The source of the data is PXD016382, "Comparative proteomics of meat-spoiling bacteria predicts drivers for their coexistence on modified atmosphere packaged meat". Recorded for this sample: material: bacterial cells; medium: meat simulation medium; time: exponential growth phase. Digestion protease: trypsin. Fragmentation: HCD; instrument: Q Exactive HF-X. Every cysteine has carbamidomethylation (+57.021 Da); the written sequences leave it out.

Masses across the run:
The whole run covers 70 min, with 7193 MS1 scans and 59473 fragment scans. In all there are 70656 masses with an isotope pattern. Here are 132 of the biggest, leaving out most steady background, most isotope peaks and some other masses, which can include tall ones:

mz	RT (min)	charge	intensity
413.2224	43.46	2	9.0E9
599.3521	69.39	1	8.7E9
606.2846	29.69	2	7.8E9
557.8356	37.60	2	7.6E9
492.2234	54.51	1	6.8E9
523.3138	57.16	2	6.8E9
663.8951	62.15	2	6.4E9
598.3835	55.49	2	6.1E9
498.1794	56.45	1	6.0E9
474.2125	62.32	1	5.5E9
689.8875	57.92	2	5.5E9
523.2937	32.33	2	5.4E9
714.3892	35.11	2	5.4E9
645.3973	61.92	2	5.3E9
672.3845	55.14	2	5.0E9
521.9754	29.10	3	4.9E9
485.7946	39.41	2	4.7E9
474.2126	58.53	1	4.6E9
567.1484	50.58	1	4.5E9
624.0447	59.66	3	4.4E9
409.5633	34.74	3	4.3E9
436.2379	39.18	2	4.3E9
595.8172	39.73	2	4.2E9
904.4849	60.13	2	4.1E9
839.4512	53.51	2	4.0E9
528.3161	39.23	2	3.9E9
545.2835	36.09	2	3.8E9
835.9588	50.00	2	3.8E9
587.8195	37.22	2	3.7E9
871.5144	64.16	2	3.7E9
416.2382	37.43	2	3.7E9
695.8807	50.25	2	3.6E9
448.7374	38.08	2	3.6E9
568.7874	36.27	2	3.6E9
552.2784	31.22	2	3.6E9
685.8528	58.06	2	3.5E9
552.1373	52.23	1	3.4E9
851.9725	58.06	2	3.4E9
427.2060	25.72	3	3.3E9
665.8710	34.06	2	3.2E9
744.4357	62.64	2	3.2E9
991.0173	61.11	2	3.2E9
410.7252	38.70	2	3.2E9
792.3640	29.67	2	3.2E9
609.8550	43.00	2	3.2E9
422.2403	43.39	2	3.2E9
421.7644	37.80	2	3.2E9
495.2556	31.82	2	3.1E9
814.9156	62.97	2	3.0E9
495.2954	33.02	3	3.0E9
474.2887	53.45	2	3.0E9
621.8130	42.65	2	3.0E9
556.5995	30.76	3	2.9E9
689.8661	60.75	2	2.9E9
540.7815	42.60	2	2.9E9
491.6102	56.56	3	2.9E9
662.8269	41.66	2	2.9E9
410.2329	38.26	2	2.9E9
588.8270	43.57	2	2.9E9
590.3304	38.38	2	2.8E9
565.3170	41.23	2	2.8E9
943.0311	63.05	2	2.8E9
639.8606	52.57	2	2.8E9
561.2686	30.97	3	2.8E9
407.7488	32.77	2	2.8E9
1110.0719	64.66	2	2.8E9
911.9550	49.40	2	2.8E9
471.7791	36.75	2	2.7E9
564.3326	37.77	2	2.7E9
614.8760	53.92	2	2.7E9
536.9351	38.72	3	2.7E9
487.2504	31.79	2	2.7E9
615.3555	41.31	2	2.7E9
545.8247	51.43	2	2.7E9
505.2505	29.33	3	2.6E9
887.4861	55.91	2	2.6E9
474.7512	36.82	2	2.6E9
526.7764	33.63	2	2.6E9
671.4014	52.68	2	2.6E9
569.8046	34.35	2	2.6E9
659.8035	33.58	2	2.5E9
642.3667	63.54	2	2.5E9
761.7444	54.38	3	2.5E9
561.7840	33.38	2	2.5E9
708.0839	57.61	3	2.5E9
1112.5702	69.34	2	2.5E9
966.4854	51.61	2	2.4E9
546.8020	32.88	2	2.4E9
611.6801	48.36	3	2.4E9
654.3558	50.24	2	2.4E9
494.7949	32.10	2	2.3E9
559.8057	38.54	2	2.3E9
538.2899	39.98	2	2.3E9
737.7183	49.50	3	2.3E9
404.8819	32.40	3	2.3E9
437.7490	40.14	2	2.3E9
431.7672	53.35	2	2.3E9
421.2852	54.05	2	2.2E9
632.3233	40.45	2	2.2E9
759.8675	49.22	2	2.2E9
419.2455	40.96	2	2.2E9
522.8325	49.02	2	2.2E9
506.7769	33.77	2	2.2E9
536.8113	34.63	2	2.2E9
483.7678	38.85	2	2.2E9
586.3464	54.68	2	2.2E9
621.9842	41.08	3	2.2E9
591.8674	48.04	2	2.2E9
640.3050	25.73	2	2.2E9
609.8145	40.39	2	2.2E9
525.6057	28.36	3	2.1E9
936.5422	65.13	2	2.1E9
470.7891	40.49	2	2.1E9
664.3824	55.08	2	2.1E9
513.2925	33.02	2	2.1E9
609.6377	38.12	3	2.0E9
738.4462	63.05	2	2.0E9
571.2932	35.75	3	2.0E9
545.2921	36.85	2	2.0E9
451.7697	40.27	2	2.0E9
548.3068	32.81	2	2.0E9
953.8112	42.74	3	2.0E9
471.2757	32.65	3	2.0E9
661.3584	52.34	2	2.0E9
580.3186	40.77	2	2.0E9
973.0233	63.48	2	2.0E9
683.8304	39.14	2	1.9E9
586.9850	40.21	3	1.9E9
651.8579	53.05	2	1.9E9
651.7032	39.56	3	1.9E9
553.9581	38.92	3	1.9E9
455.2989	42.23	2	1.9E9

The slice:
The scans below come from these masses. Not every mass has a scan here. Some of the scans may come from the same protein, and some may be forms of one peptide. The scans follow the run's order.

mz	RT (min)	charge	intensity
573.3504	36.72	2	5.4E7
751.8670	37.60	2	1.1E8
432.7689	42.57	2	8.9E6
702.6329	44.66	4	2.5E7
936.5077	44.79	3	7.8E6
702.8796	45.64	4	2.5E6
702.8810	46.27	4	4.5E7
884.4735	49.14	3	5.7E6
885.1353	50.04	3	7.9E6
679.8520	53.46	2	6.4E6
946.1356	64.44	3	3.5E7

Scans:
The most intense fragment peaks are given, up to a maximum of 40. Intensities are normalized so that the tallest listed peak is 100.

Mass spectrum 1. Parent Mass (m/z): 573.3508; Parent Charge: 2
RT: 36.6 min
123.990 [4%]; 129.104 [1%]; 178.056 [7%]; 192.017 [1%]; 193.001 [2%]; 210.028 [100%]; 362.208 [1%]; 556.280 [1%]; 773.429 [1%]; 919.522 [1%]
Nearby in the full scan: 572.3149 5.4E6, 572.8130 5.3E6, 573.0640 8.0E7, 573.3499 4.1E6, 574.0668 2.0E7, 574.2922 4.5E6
Peak assignments:
mz,ion
919.522,y8
Possible peptides:
1. LLSKVDELTK	0.60
From: Cell cycle protein GpsB (gpsB, A0A2R8A0F2), if the peptide is right

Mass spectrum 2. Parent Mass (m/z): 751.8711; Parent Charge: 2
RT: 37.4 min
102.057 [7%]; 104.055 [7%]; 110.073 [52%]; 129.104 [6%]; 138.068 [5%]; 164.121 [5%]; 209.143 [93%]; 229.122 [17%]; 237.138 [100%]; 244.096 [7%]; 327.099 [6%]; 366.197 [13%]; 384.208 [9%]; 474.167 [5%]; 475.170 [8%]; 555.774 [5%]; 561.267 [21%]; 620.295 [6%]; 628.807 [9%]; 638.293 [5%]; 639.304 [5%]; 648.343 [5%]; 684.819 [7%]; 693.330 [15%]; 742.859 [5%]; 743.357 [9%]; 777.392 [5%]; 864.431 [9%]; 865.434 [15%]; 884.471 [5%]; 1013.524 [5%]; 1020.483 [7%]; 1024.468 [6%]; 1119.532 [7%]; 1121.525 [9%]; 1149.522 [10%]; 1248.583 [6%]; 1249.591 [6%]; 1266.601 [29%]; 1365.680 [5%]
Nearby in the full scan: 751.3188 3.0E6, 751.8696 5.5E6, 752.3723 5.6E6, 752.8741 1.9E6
Peak assignments:
mz,ion
237.138,b2
209.143,a2
110.073,H immonium
1266.601,y11
229.122,y2-H2O
693.330,b12++
366.197,b3-H2O
628.807,b11++
384.208,b3
743.357,precursor-NH3++
102.057,E immonium
684.819,b12-NH3++
1119.532,y10
244.096,int(EN)
620.295,b11-NH3++
1249.591,y11-H2O 13C
1248.583,y11-H2O
555.774,b10-NH3++
1013.524,b9
884.471,b8
742.859,precursor-H2O++
1365.680,y12
Possible peptides:
1. HVFGSKLDENEEV	0.99
From: Cell cycle protein GpsB (gpsB, A0A2R8A0F2)

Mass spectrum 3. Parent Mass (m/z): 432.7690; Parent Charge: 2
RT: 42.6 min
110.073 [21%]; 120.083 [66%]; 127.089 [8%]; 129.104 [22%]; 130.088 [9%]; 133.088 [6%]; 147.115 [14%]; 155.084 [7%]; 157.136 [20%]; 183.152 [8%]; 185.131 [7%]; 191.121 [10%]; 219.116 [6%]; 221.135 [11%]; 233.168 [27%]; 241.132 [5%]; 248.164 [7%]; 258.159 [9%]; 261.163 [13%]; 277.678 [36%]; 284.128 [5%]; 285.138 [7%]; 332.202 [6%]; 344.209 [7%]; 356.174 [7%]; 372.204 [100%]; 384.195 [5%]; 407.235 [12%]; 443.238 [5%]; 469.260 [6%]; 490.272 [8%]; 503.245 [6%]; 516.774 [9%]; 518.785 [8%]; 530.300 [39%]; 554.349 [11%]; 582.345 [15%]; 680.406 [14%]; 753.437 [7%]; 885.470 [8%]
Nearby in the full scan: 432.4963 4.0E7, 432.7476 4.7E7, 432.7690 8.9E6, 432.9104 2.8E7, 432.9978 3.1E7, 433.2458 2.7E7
Peak assignments:
mz,ion
120.083,F immonium
157.136,a2
680.406,y6
147.115,y1
130.088,y1-NH3
248.164,y2
185.131,b2
Possible peptides:
1. ALATFITK	0.90
From: Sugar-phosphatase (CKN69_11050, A0A7Z8CYH3)

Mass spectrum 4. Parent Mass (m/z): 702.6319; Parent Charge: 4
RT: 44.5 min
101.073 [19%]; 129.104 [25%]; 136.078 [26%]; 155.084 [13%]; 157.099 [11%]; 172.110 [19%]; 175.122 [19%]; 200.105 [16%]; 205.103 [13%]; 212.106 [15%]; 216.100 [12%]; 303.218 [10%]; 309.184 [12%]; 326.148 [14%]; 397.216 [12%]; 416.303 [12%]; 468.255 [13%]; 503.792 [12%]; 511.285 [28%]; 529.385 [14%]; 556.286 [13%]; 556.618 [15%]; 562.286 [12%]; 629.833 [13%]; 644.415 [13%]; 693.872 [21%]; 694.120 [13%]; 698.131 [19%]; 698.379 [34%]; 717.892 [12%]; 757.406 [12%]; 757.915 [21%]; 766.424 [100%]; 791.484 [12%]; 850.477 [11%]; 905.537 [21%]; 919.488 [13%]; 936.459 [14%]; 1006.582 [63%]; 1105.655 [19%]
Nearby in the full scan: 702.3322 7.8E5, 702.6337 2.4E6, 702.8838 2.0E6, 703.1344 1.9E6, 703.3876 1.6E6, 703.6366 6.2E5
Peak assignments:
mz,ion
766.424,y13++
1006.582,y8
698.379,precursor-NH3++++
511.285,y13+++
136.078,Y immonium
757.915,y13-NH3++
905.537,y7
698.131,precursor-H2O++++
101.073,a1
1105.655,y9
175.122,y1
172.110,a2
200.105,b2
212.106,int(PN)
529.385,y4
326.148,int(PNN)
644.415,y5
629.833,b12-H2O++
468.255,b5-NH3
416.303,y3
397.216,b4-NH3
503.792,y8++
717.892,y12++
216.100,int(SQ)
757.406,y13-H2O++
791.484,y6
303.218,y2
Possible peptides:
1. QATIAKPTYSSQPNNTVTNFDILKR	0.99
From: Cell cycle protein GpsB (gpsB, A0A2R8A0F2)

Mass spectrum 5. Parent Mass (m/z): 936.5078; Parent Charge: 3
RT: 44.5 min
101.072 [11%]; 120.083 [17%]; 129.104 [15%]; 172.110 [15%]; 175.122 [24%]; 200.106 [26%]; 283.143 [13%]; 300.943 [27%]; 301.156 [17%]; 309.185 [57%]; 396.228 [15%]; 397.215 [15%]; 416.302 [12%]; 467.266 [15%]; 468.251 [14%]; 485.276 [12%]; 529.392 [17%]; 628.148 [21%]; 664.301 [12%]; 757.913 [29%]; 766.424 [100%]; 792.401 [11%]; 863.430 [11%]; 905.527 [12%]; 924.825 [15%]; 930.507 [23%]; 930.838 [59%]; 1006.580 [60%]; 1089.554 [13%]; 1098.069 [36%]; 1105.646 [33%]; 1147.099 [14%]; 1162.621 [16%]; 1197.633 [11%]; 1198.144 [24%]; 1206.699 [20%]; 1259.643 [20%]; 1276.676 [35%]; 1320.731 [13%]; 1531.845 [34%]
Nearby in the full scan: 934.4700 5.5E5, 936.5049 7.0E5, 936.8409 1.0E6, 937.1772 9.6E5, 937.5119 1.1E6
The same neutral mass as scan 4, at another charge and at about the same time. Shared peaks include that scan's b2, y1, y3, y4, y7, y8, y9 and y13++.
Peak assignments:
mz,ion
766.424,y13++
1006.580,y8
930.838,precursor-NH3+++
1098.069,y19++
1276.676,b12
1531.845,y13
1105.646,y9
757.913,y13-NH3++
200.106,b2
1198.144,y21++ 13C
175.122,y1
930.507,precursor-H2O+++
1206.699,y10
1259.643,b12-NH3
301.156,b3
529.392,y4
120.083,F immonium
172.110,a2
396.228,b4-H2O
397.215,b4-NH3
467.266,b5-H2O
468.251,b5-NH3
1320.731,y11
283.143,b3-H2O
1089.554,y19-NH3++
905.527,y7
416.302,y3
664.301,int(PTYSSQ)
485.276,b5
101.072,a1
1197.633,y21++
792.401,b15-H2O++
Possible peptides:
1. QATIAKPTYSSQPNNTVTNFDILKR	0.99
From: Cell cycle protein GpsB (gpsB, A0A2R8A0F2)

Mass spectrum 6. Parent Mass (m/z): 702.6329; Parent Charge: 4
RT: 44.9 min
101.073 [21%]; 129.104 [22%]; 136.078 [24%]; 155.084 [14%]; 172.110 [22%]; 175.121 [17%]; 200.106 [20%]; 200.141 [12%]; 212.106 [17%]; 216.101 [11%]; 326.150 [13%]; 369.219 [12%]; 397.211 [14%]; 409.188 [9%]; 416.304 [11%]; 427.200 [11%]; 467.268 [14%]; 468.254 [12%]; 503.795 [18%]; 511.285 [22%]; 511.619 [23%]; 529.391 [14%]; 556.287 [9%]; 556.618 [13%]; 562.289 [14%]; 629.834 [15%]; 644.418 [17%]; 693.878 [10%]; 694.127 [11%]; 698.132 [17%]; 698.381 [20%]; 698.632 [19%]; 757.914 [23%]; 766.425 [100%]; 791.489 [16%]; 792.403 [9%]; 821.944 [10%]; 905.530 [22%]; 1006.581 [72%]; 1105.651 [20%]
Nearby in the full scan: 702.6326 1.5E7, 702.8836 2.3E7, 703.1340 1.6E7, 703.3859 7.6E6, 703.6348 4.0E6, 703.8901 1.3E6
Same neutral mass as scan 5, in a different charge state and at about the same time. Shared peaks include scan 5's b2, y1, y3, y4, y7, y8, y9 and y13++.
Peak assignments:
mz,ion
766.425,y13++
1006.581,y8
136.078,Y immonium
757.914,y13-NH3++
511.619,y13+++ 13C
511.285,y13+++
905.530,y7
172.110,a2
101.073,a1
200.106,b2
698.381,precursor-NH3++++
1105.651,y9
698.632,precursor-NH3++++ 13C
503.795,y8++
644.418,y5
212.106,int(PN)
175.121,y1
698.132,precursor-H2O++++
791.489,y6
629.834,b12-H2O++
397.211,b4-NH3
529.391,y4
467.268,b5-H2O
326.150,int(PNN)
369.219,y9+++
468.254,b5-NH3
200.141,y3-NH3++
416.304,y3
216.101,int(SQ)
427.200,int(SQPN)
821.944,y14-NH3++
792.403,b15-H2O++
Possible peptides:
1. QATIAKPTYSSQPNNTVTNFDILKR	0.90
From: Cell cycle protein GpsB (gpsB, A0A2R8A0F2)

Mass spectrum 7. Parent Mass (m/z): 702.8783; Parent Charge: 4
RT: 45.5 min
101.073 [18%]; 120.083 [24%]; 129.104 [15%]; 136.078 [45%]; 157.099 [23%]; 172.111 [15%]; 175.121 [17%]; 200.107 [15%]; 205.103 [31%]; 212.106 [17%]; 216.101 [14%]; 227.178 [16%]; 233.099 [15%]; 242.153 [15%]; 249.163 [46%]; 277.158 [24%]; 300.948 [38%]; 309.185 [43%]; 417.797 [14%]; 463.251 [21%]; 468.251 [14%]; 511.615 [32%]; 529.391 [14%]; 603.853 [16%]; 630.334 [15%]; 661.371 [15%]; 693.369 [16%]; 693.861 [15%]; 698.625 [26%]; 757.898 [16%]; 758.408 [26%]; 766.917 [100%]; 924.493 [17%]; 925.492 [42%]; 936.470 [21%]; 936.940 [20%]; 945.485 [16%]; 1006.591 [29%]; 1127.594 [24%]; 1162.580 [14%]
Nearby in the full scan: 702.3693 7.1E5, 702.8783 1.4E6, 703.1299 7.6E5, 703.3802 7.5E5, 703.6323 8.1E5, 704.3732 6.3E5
Relative to scan 6, this peptide measures about 0.98 Da heavier. Shared peaks include scan 6's b2, y1, y4 and y8. Shifted by that mass, divided by the ion's charge: that scan's y13++ to 766.917, y13+++ to 511.615.
Peak assignments:
mz,ion
766.917,y13++
136.078,Y immonium
511.615,y13+++
1006.591,y8
758.408,y13-NH3++
698.625,precursor-NH3++++
120.083,F immonium
101.073,a1
212.106,int(PN)
175.121,y1
227.178,int(IL)
603.853,y10++
200.107,b2
661.371,y11++
172.111,a2
630.334,b12-NH3++
216.101,int(SQ)
529.391,y4
468.251,b5-NH3
Possible peptides:
1. QATIAKPTYSSQPNN(+0.98)TVTNFDILKR	0.75
2. QATIAKPTYSSQPN(+0.98)NTVTNFDILKR	0.10
From: Cell cycle protein GpsB (gpsB, A0A2R8A0F2)

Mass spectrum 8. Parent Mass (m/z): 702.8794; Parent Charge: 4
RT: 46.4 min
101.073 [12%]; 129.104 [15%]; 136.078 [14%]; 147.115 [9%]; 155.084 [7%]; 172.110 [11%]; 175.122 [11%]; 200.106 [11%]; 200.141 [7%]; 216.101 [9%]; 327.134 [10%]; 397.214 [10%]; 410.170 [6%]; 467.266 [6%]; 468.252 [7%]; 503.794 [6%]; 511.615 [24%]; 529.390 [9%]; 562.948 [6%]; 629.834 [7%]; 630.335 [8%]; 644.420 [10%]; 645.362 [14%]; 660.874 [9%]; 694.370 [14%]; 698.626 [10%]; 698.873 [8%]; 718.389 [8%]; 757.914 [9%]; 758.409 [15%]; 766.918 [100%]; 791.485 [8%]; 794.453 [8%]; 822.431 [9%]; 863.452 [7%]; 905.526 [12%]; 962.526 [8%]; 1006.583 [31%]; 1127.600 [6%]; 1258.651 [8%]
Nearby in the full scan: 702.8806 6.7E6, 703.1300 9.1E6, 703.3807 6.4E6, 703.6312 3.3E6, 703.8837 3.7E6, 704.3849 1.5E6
Relative to scan 6, this peptide measures about 0.99 Da heavier. The peaks in common include that scan's b2, y1, y4, y5, y6, y7, y8 and y8++. Moved by the same mass, divided by the ion's charge: scan 6's y13++ to 766.918, y13+++ to 511.615.
Peak assignments:
mz,ion
766.918,y13++
1006.583,y8
511.615,y13+++
758.409,y13-NH3++
136.078,Y immonium
905.526,y7
101.073,a1
172.110,a2
200.106,b2
175.122,y1
327.134,int(PN(+0.98)N)
644.420,y5
397.214,b4-NH3
698.626,precursor-NH3++++
757.914,y13-H2O++
660.874,y11++
822.431,y14-NH3++
529.390,y4
216.101,int(SQ)
718.389,y12++
630.335,b12-H2O++ 13C
1258.651,b12-H2O
791.485,y6
698.873,precursor-NH3++++ 13C
794.453,b8-NH3
629.834,b12-H2O++
468.252,b5-NH3
200.141,y3-NH3++
467.266,b5-H2O
503.794,y8++
Possible peptides:
1. QATIAKPTYSSQPN(+0.98)NTVTNFDILKR	0.75
2. QATIAKPTYSSQPNN(+0.98)TVTNFDILKR	0.10
From: Cell cycle protein GpsB (gpsB, A0A2R8A0F2)

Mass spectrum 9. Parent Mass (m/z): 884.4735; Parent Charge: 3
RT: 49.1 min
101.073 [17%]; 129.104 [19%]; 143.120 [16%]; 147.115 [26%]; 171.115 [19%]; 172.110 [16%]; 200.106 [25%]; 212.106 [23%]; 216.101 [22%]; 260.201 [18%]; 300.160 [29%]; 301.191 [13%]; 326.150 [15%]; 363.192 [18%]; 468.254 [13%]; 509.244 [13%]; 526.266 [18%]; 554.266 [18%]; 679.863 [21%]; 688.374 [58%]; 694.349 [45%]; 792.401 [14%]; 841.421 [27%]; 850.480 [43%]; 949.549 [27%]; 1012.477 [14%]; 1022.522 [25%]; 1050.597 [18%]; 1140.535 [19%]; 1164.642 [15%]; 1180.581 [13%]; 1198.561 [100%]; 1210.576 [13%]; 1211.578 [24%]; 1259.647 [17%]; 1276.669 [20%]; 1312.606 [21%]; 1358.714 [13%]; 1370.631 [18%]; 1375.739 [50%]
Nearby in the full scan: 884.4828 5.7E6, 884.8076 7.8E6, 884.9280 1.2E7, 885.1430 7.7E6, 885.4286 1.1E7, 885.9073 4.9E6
Relative to scan 4, this peptide measures about 156.10 Da lighter. The peaks in common include that scan's b2. Moved by the same mass, divided by the ion's charge: scan 4's y2 to 147.115 (y1 here), y3 to 260.201 (y2 here), y8 to 850.480 (y7 here), y9 to 949.549 (y8 here), y13++ to 688.374 (y12++ here).
Peak assignments:
mz,ion
688.374,y12++
1375.739,y12
850.480,y7
949.549,y8
147.115,y1
200.106,b2
212.106,int(PN)
216.101,int(SQ)
679.863,y12-NH3++
1276.669,b12
129.104,y1-H2O
526.266,int(PNNTV)
260.201,y2
1050.597,y9
1259.647,b12-NH3
101.073,a1
172.110,a2
326.150,int(PNN)
1164.642,y10
792.401,b15-H2O++
468.254,b5-NH3
1358.714,y12-NH3
Possible peptides:
1. QATIAKPTYSSQPNNTVTNFDILK	0.90
From: Cell cycle protein GpsB (gpsB, A0A2R8A0F2)

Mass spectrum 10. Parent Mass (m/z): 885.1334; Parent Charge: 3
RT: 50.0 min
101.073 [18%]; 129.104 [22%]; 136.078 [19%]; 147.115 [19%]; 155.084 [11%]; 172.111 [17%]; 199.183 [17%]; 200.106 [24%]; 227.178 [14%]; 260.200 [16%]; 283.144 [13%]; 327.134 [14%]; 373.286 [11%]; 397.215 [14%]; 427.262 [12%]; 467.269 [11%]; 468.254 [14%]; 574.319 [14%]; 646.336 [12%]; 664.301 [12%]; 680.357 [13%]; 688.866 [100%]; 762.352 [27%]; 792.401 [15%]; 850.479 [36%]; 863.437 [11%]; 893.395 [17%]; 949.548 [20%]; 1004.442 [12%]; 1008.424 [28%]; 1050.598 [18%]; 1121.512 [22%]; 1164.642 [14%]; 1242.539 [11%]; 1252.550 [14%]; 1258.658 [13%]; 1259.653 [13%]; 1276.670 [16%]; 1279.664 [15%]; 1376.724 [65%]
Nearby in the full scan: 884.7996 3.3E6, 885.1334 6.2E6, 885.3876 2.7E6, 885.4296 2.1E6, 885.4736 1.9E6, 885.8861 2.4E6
Peak assignments:
mz,ion
688.866,y12++
1376.724,y12
850.479,y7
200.106,b2
129.104,y1-H2O
949.548,y8
136.078,Y immonium
147.115,y1
101.073,a1
1050.598,y9
172.111,a2
199.183,int(IL-CO)
1276.670,b12
260.200,y2
1279.664,y11
397.215,b4-NH3
327.134,int(PN(+0.98)N)
1164.642,y10
227.178,int(IL)
468.254,b5-NH3
283.144,b3-H2O
1259.653,b12-NH3
1258.658,b12-H2O
680.357,y12-NH3++
664.301,int(PTYSSQ)
467.269,b5-H2O
373.286,y3
Possible peptides:
1. QATIAKPTYSSQPN(+0.98)NTVTNFDILK as its M+1 isotope	0.80
2. QATIAKPTYSSQPNN(+0.98)TVTNFDILK as its M+1 isotope	0.10
From: Cell cycle protein GpsB (gpsB, A0A2R8A0F2)

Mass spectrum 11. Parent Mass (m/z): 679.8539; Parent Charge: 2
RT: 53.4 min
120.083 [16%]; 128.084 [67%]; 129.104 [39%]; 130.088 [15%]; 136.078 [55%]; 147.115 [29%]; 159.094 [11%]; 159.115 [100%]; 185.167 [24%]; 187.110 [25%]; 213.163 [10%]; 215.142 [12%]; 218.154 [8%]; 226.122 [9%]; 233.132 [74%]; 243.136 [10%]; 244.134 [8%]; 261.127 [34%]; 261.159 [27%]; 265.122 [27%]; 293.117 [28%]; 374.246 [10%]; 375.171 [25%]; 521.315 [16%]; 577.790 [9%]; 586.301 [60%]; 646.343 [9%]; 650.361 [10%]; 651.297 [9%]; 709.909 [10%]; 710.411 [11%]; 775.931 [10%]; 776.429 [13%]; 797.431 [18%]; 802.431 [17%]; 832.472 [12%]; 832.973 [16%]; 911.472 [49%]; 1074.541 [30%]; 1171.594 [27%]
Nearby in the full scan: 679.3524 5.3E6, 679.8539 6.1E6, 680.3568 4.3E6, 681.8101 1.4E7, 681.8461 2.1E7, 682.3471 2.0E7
Peak assignments:
mz,ion
159.115,a2
233.132,int(PY-CO)
586.301,y9++
136.078,Y immonium
911.472,y7
129.104,y1-H2O
261.127,int(PY)
1074.541,y8
147.115,y1
261.159,y2
1171.594,y9
375.171,int(PYN)
187.110,b2
797.431,y6
521.315,y4
120.083,F immonium
130.088,y1-NH3
374.246,y3
650.361,y5
577.790,y9-NH3++
244.134,y2-NH3
Possible peptides:
1. SVPYNFEFLNK as its M+1 isotope	0.99
From: Sugar-phosphatase (CKN69_11050, A0A7Z8CYH3)

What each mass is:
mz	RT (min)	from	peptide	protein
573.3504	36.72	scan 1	LLSKVDELTK (uncertain)	gpsB, if the peptide is right
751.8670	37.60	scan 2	HVFGSKLDENEEV	gpsB
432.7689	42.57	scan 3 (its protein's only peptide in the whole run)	ALATFITK	Sugar-phosphatase (A0A7Z8CYH3) (rests on one peptide)
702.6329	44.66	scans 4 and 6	QATIAKPTYSSQPNNTVTNFDILKR	gpsB
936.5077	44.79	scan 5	QATIAKPTYSSQPNNTVTNFDILKR	gpsB
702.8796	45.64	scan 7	QATIAKPTYSSQPNN(+0.98)TVTNFDILKR (site uncertain)	gpsB
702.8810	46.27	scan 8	QATIAKPTYSSQPN(+0.98)NTVTNFDILKR (site uncertain)	gpsB
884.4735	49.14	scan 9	QATIAKPTYSSQPNNTVTNFDILK	gpsB
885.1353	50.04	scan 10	QATIAKPTYSSQPN(+0.98)NTVTNFDILK as its M+1 isotope (uncertain)	gpsB
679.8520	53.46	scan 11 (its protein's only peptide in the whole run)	SVPYNFEFLNK as its M+1 isotope	Sugar-phosphatase (A0A7Z8CYH3) (rests on one peptide)
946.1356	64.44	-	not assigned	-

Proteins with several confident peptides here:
- Scans 2, 4, 5, 6, 7, 8, 9 and 10: 3 peptides of Cell cycle protein GpsB (gpsB, A0A2R8A0F2). These scans cover residues 66-90 and 97-109 of its 109 residues. Scan 1 may belong here too.
- Scans 3 and 11: 2 peptides of Sugar-phosphatase (CKN69_11050, A0A7Z8CYH3). These scans cover residues 182-192 and 245-252 of its 273 residues.